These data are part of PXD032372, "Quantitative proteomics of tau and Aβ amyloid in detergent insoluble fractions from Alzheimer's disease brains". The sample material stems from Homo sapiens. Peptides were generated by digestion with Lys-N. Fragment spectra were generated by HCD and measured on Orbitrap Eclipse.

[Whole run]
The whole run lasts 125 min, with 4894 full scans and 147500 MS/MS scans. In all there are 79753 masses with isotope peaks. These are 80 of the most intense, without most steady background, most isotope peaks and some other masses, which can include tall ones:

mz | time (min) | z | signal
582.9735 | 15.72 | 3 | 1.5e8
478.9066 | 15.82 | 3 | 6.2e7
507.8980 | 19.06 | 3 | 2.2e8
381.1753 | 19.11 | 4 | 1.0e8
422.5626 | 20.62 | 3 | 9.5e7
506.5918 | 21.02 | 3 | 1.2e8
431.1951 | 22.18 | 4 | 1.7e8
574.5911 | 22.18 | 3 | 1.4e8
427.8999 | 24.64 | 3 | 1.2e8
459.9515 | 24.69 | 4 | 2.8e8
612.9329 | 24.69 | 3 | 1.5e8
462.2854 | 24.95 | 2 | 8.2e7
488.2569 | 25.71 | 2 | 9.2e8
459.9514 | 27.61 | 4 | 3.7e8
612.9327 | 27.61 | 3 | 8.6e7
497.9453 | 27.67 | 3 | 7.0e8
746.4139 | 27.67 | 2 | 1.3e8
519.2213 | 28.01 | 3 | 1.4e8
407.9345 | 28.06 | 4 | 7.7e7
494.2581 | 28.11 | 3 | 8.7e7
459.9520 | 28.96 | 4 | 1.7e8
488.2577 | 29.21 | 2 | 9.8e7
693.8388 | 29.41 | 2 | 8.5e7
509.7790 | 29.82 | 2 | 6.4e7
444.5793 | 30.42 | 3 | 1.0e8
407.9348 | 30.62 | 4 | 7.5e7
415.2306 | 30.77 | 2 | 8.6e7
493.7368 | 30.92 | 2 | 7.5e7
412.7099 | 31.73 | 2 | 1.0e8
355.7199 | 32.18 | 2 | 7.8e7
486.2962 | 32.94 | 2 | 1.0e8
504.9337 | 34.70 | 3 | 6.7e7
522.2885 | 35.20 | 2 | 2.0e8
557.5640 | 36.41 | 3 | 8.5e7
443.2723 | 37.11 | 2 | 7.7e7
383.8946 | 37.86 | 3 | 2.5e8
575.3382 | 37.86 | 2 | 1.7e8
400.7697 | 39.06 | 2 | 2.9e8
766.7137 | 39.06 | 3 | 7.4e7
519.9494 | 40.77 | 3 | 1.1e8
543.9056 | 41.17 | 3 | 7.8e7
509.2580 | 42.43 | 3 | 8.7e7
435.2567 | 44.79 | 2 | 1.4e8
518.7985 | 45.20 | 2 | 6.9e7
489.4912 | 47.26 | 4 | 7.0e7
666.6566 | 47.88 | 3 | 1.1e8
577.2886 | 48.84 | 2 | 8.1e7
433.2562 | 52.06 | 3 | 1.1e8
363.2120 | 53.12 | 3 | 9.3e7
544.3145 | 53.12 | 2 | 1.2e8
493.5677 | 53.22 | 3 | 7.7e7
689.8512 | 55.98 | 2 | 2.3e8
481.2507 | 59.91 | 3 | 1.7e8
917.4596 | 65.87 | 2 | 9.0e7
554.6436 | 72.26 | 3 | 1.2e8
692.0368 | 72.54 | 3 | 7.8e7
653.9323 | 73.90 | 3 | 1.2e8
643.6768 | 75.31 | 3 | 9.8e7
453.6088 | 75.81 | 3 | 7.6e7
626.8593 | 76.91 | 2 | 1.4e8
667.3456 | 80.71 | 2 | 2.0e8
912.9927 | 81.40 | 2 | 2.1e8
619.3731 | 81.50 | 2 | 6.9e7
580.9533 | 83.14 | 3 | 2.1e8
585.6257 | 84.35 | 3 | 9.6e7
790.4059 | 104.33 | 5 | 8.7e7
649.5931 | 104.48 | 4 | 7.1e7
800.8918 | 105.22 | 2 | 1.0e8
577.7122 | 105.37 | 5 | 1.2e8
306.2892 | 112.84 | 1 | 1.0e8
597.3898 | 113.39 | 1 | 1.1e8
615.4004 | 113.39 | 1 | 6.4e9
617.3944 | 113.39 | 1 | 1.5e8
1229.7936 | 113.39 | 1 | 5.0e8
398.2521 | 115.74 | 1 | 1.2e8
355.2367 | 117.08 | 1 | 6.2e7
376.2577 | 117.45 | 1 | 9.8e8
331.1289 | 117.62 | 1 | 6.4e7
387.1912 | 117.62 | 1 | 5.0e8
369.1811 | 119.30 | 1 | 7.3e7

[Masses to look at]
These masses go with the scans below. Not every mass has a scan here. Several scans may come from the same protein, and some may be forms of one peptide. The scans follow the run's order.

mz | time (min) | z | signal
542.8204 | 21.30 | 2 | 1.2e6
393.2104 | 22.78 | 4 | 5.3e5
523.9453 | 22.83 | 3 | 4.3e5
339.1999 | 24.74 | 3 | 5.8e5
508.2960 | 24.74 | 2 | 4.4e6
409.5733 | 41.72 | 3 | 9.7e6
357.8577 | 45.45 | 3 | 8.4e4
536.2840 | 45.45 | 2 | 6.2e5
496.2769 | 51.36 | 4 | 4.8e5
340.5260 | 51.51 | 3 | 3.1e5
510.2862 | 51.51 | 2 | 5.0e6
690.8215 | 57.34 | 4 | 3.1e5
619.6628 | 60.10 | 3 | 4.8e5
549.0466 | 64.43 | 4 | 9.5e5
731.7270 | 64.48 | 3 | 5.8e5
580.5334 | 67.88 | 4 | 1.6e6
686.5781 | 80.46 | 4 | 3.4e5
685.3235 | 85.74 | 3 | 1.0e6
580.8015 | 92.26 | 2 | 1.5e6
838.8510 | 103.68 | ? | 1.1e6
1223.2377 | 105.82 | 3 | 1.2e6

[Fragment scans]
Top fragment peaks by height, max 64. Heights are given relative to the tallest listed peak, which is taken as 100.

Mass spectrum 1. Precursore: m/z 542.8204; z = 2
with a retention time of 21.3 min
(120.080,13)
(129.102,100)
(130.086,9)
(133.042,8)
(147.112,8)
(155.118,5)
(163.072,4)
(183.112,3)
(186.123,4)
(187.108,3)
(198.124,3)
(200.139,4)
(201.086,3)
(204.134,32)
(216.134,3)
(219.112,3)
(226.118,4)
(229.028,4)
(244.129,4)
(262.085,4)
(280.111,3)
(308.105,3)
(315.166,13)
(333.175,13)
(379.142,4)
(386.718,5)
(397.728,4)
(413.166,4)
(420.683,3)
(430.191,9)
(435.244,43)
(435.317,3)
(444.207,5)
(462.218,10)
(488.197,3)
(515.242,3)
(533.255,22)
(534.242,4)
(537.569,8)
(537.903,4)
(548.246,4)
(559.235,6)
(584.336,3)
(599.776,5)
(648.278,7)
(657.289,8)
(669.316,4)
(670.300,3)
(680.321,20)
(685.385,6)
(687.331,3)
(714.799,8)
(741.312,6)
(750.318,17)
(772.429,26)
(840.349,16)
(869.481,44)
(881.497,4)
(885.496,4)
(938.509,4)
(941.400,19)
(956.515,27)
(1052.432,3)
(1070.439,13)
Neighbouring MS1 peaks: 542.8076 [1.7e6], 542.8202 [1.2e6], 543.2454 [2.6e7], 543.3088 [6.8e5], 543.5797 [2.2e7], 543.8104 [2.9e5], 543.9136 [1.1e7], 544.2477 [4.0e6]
Peak assignments:
* 204.134 = y2
* 584.336 = y6
* 885.496 = y9
* 200.139 = b2
* 685.385 = b7
* 881.497 = b9
* 186.123 = y2-H2O
* 187.108 = y2-NH3
* 183.112 = b2-NH3
Proposed sequence: KATVTPSPVKG
Match confidence: 90%
Another precursor seems to contribute: KADDKETC[+57.0215]FAEEGK [z=3] - y1 147.112, b3 315.166, y3 333.175, b4 430.191, y4 462.218, y5 533.255, y6 680.321, b6 687.331, y7 840.349, y8 941.400, y9 1070.439

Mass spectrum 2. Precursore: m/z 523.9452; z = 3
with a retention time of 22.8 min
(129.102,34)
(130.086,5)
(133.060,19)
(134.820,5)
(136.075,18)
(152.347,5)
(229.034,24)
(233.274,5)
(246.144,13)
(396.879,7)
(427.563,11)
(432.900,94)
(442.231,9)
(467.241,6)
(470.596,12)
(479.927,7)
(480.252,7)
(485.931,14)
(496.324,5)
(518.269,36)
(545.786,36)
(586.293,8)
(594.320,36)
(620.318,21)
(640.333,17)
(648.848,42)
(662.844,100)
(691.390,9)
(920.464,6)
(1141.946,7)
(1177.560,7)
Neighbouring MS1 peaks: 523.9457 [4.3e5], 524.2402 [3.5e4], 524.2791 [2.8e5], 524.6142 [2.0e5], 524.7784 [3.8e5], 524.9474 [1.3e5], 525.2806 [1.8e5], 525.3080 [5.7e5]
Peak assignments:
* 133.060 = y1
* 246.144 = y2
* 480.252 = y4
* 620.318 = b5
* 545.786 = b9++
* 594.320 = b10++
* 662.844 = b11++
* 467.241 = y8-NH3++
* 518.269 = precursor-NH3+++
* 136.075 = imm. Y
Proposed sequence: KRGYDVTRNPHLN
Match confidence: 90%

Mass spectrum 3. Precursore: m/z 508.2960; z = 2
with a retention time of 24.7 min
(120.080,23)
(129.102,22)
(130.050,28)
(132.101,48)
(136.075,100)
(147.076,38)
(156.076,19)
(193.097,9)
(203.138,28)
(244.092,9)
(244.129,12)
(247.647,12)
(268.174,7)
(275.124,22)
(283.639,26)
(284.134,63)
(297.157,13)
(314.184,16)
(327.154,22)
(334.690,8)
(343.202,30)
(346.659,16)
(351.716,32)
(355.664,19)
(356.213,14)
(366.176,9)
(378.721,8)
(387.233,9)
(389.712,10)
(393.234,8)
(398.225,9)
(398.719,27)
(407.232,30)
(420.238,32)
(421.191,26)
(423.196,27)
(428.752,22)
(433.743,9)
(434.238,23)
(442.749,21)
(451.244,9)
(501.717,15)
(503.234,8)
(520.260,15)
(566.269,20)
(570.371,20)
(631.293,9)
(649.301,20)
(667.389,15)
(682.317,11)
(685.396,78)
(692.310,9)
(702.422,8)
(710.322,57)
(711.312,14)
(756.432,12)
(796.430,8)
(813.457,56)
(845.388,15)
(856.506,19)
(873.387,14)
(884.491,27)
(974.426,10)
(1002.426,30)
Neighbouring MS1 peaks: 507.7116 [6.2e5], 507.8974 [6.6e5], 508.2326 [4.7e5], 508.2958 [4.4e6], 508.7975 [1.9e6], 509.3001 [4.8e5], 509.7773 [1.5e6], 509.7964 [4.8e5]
Peak assignments:
* 132.101 = y1
* 203.138 = y2
* 570.371 = b5
* 685.396 = b6
* 343.202 = b6++
* 813.457 = b7
* 407.232 = b7++
* 884.491 = b8
* 442.749 = b8++
* 268.174 = b2-NH3
* 667.389 = b6-H2O
* 334.690 = b6-NH3++
* 796.430 = b7-NH3
* 398.225 = b7-H2O++
* 398.719 = b7-NH3++
* 433.743 = b8-H2O++
* 434.238 = b8-NH3++
Proposed sequence: KRITADQAL
Match confidence: 98%

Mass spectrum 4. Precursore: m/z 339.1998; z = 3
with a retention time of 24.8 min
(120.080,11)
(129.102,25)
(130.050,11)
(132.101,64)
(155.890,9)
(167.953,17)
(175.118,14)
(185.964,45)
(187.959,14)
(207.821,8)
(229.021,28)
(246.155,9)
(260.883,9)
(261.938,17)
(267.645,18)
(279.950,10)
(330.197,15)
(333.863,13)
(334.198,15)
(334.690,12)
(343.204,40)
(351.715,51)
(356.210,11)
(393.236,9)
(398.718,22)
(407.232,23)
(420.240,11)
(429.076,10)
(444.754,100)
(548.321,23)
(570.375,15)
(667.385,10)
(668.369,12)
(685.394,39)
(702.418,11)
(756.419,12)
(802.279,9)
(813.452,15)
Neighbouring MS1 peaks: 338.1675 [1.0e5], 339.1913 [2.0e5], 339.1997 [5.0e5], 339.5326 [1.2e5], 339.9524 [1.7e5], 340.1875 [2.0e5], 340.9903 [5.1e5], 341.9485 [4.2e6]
Same neutral mass as scan 3, at another charge and at about the same time. The peaks in common include scan 3's b5, b6, b6++, b7, b7++ and y1.
Peak assignments:
* 132.101 = y1
* 570.375 = b5
* 685.394 = b6
* 343.204 = b6++
* 813.452 = b7
* 407.232 = b7++
* 667.385 = b6-H2O
* 668.369 = b6-NH3
* 334.198 = b6-H2O++
* 334.690 = b6-NH3++
* 398.718 = b7-NH3++
Proposed sequence: KRITADQAL
Match confidence: 98%

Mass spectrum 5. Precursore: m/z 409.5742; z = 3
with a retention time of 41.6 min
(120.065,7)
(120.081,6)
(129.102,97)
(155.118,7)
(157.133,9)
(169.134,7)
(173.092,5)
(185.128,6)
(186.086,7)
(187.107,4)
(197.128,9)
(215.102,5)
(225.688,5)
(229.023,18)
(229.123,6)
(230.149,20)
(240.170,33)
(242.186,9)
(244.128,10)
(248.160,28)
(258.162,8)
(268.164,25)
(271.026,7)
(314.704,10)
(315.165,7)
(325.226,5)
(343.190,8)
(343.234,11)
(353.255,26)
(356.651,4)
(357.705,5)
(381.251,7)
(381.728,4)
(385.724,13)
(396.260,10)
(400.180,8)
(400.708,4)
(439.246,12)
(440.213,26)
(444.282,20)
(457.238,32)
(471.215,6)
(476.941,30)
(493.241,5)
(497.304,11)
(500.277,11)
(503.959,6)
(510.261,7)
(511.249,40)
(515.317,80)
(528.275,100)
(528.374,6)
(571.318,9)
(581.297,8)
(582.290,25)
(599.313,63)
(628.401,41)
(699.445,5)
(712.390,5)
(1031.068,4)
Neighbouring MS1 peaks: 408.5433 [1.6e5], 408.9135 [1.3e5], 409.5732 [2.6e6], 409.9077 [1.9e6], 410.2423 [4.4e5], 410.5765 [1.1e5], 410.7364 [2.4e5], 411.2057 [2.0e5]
Peak assignments:
* 444.282 = y5
* 515.317 = y6
* 628.401 = y7
* 699.445 = y8
* 186.086 = b2
* 528.275 = b6
* 599.313 = b7
* 712.390 = b8
* 510.261 = b6-H2O
* 511.249 = b6-NH3
* 581.297 = b7-H2O
* 582.290 = b7-NH3
* 500.277 = a6
* 571.318 = a7
* 244.128 = int. TAA
Proposed sequence: QGTAAVALAGLLAA
Match confidence: 90%

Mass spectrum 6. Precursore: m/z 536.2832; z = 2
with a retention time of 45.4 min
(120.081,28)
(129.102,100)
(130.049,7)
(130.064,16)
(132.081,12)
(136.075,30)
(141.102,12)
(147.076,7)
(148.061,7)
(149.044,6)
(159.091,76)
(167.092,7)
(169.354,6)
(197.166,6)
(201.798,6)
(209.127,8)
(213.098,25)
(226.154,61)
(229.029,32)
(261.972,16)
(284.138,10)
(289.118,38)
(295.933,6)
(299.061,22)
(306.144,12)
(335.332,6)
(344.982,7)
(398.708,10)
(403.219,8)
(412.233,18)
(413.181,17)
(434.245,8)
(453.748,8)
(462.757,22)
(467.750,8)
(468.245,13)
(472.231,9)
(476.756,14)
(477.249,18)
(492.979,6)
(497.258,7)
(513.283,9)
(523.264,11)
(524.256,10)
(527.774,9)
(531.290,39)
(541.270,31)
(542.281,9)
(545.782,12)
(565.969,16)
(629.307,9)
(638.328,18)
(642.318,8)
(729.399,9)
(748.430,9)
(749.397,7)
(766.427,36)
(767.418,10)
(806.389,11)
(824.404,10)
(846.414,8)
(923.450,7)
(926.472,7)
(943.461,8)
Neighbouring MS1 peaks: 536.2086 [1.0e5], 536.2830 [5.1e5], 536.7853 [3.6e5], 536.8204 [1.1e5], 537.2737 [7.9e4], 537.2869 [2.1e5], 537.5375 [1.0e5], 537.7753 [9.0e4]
Peak assignments:
* 306.144 = y2
* 434.245 = y3
* 531.290 = y4
* 846.414 = y6
* 943.461 = y7
* 472.231 = y7++
* 226.154 = b2
* 412.233 = b3
* 541.270 = b4
* 638.328 = b5
* 766.427 = b6
* 476.756 = b7++
* 513.283 = y4-H2O
* 642.318 = y5-H2O
* 209.127 = b2-NH3
* 523.264 = b4-H2O
* 524.256 = b4-NH3
* 749.397 = b6-NH3
* 467.750 = b7-H2O++
* 468.245 = b7-NH3++
* 527.774 = precursor-NH3++
* 284.138 = int. PW
* 413.181 = int. PWE
* 824.404 = int. PWEPKW
* 159.091 = imm. W
Proposed sequence: KPWEPKWT
Match confidence: 99%

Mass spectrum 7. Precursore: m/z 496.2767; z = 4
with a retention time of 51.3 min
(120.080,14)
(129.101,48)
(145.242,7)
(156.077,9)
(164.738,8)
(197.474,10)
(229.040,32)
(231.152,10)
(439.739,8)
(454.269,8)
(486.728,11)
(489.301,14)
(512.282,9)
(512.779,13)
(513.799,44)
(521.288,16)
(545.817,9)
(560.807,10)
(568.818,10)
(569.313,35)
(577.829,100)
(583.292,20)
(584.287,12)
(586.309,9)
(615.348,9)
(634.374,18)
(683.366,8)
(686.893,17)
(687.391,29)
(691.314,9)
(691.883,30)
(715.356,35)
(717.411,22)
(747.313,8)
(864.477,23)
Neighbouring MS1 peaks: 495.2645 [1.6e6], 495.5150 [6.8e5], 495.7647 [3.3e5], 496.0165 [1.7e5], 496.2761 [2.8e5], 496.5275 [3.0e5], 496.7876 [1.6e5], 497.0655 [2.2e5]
Peak assignments:
* 513.799 = y8++
* 577.829 = y9++
* 634.374 = y10++
* 691.883 = y11++
* 715.356 = b6
* 521.288 = y4-H2O
* 569.313 = y9-NH3++
* 683.366 = y11-NH3++
* 454.269 = b4-H2O
* 120.080 = imm. F
Proposed sequence: KIETQDIQALRFHRNL
Match confidence: 90%

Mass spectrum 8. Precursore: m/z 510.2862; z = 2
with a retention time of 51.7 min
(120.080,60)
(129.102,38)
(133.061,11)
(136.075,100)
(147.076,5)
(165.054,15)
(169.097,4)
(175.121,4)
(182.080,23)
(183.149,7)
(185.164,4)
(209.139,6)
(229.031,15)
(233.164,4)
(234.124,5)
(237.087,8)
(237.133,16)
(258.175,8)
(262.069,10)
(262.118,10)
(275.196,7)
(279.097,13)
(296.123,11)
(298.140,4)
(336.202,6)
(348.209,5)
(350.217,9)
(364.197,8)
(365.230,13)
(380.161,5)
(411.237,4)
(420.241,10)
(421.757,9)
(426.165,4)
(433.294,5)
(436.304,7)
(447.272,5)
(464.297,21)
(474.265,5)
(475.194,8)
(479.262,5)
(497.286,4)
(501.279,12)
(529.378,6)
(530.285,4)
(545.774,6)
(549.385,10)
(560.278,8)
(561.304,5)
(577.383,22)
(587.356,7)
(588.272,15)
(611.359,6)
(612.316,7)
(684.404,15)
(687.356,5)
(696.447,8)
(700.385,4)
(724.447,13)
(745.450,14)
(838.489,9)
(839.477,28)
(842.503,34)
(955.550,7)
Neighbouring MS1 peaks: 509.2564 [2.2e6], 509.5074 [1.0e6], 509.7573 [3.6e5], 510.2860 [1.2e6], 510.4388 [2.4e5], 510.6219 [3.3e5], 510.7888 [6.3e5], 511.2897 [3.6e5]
Peak assignments:
* 182.080 = y1
* 296.123 = y2
* 365.230 = b3
* 464.297 = b4
* 577.383 = b5
* 724.447 = b6
* 838.489 = b7
* 279.097 = y2-NH3
* 426.165 = y3-NH3
* 447.272 = b4-NH3
* 411.237 = b7-NH3++
* 436.304 = a4
* 549.385 = a5
* 501.279 = precursor-H2O++
* 209.139 = int. VH-CO
* 234.124 = int. FN-CO
* 237.133 = int. VH
* 262.118 = int. FN
* 336.202 = int. VHV
* 350.217 = int. HVI
* 497.286 = int. HVIF
* 120.080 = imm. F
* 136.075 = imm. Y
Proposed sequence: KVHVIFNY
Match confidence: 99%

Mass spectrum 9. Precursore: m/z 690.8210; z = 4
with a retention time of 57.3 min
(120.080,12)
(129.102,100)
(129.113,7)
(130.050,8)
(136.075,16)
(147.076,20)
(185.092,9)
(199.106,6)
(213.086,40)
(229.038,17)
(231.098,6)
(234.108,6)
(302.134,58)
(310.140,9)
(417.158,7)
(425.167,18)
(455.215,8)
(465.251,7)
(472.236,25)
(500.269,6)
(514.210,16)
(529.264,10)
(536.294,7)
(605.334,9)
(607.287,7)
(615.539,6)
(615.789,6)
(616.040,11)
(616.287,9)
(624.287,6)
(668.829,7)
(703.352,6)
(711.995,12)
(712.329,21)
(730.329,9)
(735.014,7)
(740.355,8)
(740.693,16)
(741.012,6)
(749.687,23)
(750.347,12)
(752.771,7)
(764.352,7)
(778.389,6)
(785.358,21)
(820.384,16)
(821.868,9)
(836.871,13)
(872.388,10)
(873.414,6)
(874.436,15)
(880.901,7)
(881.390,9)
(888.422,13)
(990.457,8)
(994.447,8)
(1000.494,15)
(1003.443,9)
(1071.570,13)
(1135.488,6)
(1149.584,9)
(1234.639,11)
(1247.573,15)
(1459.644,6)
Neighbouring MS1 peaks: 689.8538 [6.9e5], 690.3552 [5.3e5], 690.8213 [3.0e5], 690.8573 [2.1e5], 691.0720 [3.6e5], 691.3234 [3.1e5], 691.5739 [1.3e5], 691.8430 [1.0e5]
Peak assignments:
* 302.134 = y3
* 417.158 = y4
* 514.210 = y5
* 764.352 = y7
* 990.457 = y9
* 880.901 = y15++
* 472.236 = b4
* 785.358 = b7
* 872.388 = b8
* 1000.494 = b9
* 821.868 = b14++
* 711.995 = b18+++
* 749.687 = b19+++
* 820.384 = b21+++
* 455.215 = b4-NH3
* 310.140 = int. PDP
* 425.167 = int. PDPD
* 712.329 = b18+++ isotope
Proposed sequence: KIDDPTDSKPEDWDKPEHIPDPDA
Match confidence: 90%

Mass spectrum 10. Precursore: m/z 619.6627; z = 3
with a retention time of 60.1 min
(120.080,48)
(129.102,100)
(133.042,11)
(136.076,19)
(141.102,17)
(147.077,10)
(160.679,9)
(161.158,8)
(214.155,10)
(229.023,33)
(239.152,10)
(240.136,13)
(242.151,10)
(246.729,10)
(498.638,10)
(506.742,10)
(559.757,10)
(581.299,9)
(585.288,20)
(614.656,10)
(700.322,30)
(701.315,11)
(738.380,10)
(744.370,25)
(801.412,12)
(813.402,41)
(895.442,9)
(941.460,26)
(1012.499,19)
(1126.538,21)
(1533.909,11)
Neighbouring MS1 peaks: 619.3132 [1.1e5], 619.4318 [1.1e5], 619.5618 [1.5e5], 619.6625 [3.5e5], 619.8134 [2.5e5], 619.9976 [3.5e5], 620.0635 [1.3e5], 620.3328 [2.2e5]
Peak assignments:
* 585.288 = y4
* 700.322 = y5
* 813.402 = y6
* 941.460 = y7
* 1012.499 = y8
* 1126.538 = y9
* 744.370 = y12++
* 239.152 = b2-H2O
* 240.136 = b2-NH3
* 120.080 = b2-H2O++
* 214.155 = int. QI-CO
* 242.151 = int. QI
* 133.042 = imm. C(cam)
Proposed sequence: KQITFLNAQIDRHC[+57.0215]L
Match confidence: 99%

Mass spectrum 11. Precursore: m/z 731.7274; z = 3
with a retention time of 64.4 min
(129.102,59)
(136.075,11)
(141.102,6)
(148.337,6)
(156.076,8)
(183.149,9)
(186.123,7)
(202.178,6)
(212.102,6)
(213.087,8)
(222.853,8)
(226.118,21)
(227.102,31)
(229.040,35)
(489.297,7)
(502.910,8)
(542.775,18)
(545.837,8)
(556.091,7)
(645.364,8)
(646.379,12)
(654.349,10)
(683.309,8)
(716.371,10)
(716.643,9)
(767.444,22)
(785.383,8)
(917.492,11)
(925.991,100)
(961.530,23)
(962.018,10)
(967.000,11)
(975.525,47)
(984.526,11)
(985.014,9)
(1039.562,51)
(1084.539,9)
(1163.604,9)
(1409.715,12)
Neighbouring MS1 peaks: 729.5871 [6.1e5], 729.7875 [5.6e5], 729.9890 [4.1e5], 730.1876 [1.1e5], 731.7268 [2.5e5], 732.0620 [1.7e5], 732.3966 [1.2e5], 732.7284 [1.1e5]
Peak assignments:
* 129.102 = b2++
* 654.349 = b6
* 767.444 = b7
* 489.297 = b9++
* 545.837 = b10++
* 925.991 = b16++
* 975.525 = b17++
* 1039.562 = b18++
* 226.118 = y2-H2O
* 227.102 = y2-NH3
* 1409.715 = y12-NH3
* 917.492 = b16-NH3++
* 967.000 = b17-NH3++
* 212.102 = int. NP
* 213.087 = int. PD
Proposed sequence: KKANPDLPILIREC[+57.0215]SDVQP
Match confidence: 90%

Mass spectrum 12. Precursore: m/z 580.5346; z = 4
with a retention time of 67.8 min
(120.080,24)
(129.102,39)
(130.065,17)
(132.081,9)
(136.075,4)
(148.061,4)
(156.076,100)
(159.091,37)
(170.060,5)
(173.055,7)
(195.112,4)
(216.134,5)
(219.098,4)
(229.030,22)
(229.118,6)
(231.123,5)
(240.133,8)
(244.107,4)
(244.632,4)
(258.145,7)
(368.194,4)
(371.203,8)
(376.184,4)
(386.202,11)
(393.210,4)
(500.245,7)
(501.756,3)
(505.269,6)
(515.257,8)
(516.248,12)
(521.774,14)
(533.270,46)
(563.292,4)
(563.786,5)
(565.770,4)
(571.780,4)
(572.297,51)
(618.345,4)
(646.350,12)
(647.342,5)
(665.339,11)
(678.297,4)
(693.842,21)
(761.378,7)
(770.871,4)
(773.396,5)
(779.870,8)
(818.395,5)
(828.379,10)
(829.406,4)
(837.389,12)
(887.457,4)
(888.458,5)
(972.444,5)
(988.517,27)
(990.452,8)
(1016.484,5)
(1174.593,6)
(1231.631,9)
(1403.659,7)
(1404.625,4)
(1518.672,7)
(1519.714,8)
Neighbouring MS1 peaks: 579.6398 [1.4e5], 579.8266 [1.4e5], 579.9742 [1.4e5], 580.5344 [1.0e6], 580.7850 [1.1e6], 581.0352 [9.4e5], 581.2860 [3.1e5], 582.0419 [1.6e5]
Peak assignments:
* 156.076 = y1
* 371.203 = y3
* 500.245 = y4
* 521.774 = y8++
* 572.297 = y9++
* 665.339 = y10++
* 693.842 = y11++
* 779.870 = y13++
* 837.389 = y14++
* 258.145 = b2
* 386.202 = b3
* 533.270 = b4
* 646.350 = b5
* 761.378 = b6
* 818.395 = b7
* 990.452 = b9
* 563.292 = y9-H2O++
* 563.786 = y9-NH3++
* 770.871 = y13-H2O++
* 828.379 = y14-H2O++
* 240.133 = b2-H2O
* 368.194 = b3-H2O
* 515.257 = b4-H2O
* 516.248 = b4-NH3
* 972.444 = b9-H2O
* 173.055 = int. DG
* 216.134 = int. SK
* 229.118 = int. LD
* 244.107 = int. GW
* 376.184 = int. FLD
* 120.080 = imm. F
* 159.091 = imm. W
Proposed sequence: KEQFLDGDGWTSRWIESKH
Match confidence: 99%

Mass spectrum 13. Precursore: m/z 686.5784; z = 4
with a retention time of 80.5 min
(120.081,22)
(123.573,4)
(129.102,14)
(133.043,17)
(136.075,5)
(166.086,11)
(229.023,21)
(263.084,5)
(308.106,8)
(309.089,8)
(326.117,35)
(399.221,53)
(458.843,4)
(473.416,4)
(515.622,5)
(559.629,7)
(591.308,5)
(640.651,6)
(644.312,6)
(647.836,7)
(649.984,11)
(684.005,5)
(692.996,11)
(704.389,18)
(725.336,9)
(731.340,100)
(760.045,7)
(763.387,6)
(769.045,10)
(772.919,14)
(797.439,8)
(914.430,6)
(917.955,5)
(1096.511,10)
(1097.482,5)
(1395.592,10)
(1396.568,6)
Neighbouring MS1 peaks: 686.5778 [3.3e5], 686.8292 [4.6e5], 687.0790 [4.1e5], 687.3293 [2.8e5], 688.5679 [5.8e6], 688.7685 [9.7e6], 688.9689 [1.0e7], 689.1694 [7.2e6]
Peak assignments:
* 166.086 = y1
* 326.117 = y2
* 797.439 = b7
* 399.221 = b7++
* 591.308 = b11++
* 647.836 = b12++
* 704.389 = b13++
* 772.919 = b14++
* 515.622 = b14+++
* 649.984 = b17+++
* 692.996 = b18+++
* 1096.511 = b19++
* 731.340 = b19+++
* 769.045 = b20+++
* 308.106 = y2-H2O
* 120.081 = imm. F
* 133.043 = imm. C(cam)
Proposed sequence: RIAGRQDPGTELLHC[+57.0215]ENEDLIC[+57.0215]F
Match confidence: 99%

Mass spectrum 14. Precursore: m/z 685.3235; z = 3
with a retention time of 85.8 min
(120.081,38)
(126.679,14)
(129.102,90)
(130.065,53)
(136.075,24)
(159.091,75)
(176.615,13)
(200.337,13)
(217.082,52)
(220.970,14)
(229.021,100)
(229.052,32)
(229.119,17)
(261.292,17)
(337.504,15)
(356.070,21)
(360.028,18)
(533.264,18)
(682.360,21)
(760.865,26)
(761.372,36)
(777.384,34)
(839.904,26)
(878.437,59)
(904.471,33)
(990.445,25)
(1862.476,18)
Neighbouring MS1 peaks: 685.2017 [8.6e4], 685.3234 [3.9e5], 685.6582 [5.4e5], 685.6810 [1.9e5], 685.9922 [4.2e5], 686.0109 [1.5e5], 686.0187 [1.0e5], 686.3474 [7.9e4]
Relative to scan 12, the neutral mass is about 265.16 Da lighter. Recurring here: that scan's b4, b6 and b9.
Peak assignments:
* 777.384 = y6
* 878.437 = y7
* 533.264 = b4
* 761.372 = b6
* 990.445 = b9
* 760.865 = b13++
* 217.082 = y2-H2O
* 120.081 = imm. F
* 159.091 = imm. W
Proposed sequence: KEQFLDGDGWTSRWIES
Match confidence: 90%

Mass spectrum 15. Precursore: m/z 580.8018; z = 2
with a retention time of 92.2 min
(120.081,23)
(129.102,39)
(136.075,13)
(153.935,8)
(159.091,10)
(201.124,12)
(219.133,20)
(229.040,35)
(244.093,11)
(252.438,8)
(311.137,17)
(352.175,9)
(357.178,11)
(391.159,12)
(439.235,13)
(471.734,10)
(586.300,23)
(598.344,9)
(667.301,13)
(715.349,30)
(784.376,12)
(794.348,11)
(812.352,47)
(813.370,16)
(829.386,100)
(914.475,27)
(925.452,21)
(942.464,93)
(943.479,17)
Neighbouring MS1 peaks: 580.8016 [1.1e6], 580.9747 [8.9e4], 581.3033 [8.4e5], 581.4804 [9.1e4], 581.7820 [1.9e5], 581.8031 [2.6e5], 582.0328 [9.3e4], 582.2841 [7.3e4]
Peak assignments:
* 219.133 = y2
* 439.235 = b3
* 586.300 = b4
* 715.349 = b5
* 829.386 = b6
* 942.464 = b7
* 471.734 = b7++
* 201.124 = y2-H2O
* 812.352 = b6-NH3
* 925.452 = b7-NH3
* 914.475 = a7
* 244.093 = int. EN
* 311.137 = int. FY
* 357.178 = int. ENL
* 391.159 = int. FEN
* 120.081 = imm. F
* 136.075 = imm. Y
Proposed sequence: KFYFENLLS
Match confidence: 99%

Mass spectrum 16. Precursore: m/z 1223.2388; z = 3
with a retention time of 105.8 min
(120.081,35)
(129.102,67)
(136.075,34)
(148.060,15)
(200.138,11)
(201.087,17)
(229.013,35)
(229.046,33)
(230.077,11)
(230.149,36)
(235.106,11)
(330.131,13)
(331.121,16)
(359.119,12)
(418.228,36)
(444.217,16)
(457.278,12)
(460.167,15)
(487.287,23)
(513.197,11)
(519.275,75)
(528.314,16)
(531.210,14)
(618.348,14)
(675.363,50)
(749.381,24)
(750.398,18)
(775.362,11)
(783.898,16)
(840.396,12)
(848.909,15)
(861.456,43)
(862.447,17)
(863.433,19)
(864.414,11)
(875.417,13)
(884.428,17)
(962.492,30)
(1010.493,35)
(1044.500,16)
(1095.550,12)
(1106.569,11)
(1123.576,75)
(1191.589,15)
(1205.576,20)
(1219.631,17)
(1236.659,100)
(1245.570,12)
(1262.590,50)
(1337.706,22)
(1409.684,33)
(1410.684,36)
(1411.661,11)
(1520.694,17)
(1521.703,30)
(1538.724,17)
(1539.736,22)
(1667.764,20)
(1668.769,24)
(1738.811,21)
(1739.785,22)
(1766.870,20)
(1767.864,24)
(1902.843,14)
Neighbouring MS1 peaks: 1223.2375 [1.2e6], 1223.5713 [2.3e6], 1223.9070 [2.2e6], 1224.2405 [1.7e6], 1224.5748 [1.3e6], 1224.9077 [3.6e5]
Peak assignments:
* 148.060 = y1
* 418.228 = y4
* 519.275 = y5
* 618.348 = y6
* 675.363 = y7
* 861.456 = y8
* 962.492 = y9
* 1205.576 = y11
* 1262.590 = y12
* 1409.684 = y13
* 1538.724 = y14
* 1667.764 = y15
* 1738.811 = y16
* 487.287 = b5
* 749.381 = b7
* 863.433 = b8
* 1010.493 = b9
* 1123.576 = b10
* 1236.659 = b11
* 1337.706 = b12
* 783.898 = b14++
* 1766.870 = b16
* 201.087 = y2-H2O
* 1245.570 = y12-NH3
* 1520.694 = y14-H2O
* 1521.703 = y14-NH3
* 1106.569 = b10-NH3
* 1219.631 = b11-NH3
* 875.417 = b16-NH3++
* 200.138 = int. KA
* 230.077 = int. DN
* 230.149 = int. TK
* 235.106 = int. AY
* 330.131 = int. AEE
* 359.119 = int. NDE
* 460.167 = int. TNDE
* 120.081 = imm. F
* 136.075 = imm. Y
* 1410.684 = y13 isotope
* 1539.736 = y14 isotope
* 1668.769 = y15 isotope
* 1767.864 = b16 isotope
Proposed sequence: KSGTIFDNFLITNDEAYAEEFGNETWGVTKAAE
Match confidence: 99%

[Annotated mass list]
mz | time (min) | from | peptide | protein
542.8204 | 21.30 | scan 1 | KATVTPSPVKG | NUCKS1
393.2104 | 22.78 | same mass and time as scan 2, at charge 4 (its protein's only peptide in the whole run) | KRGYDVTRNPHLN | ME3 (rests on one peptide)
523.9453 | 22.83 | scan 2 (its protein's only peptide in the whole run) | KRGYDVTRNPHLN | ME3 (rests on one peptide)
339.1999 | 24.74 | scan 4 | KRITADQAL | CAMK2G
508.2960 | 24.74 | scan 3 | KRITADQAL | CAMK2G
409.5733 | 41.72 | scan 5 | QGTAAVALAGLLAA | -
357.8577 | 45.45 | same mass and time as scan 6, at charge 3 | KPWEPKWT | MT-ATP8
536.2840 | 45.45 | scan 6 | KPWEPKWT | MT-ATP8
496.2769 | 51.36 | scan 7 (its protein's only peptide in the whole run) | KIETQDIQALRFHRNL | ME2 (rests on one peptide)
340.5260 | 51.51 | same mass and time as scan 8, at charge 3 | KVHVIFNY | CALR
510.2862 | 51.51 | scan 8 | KVHVIFNY | CALR
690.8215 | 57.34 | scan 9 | KIDDPTDSKPEDWDKPEHIPDPDA | CALR
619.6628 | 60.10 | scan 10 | KQITFLNAQIDRHC[+57.0215]L | RGS6
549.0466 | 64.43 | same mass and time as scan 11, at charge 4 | KKANPDLPILIREC[+57.0215]SDVQP | NDUFA2
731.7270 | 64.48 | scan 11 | KKANPDLPILIREC[+57.0215]SDVQP | NDUFA2
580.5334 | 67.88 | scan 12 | KEQFLDGDGWTSRWIESKH | CALR
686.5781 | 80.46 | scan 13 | RIAGRQDPGTELLHC[+57.0215]ENEDLIC[+57.0215]F | HINT3
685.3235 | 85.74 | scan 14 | KEQFLDGDGWTSRWIES | CALR
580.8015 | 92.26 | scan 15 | KFYFENLLS | CAMK2G
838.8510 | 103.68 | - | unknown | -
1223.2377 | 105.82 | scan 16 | KSGTIFDNFLITNDEAYAEEFGNETWGVTKAAE | CALR

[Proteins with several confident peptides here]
- Scans 3, 4 and 15: 2 peptides of Calcium/calmodulin-dependent protein kinase type II subunit gamma (CAMK2G, Q13555). These scans cover residues 259-267 and 476-484 of its 558 residues.
- Scans 8, 9, 12, 14 and 16: 5 peptides of Calreticulin (CALR, P27797). These scans cover residues 24-42, 143-150, 224-247 and 322-354 of its 417 residues.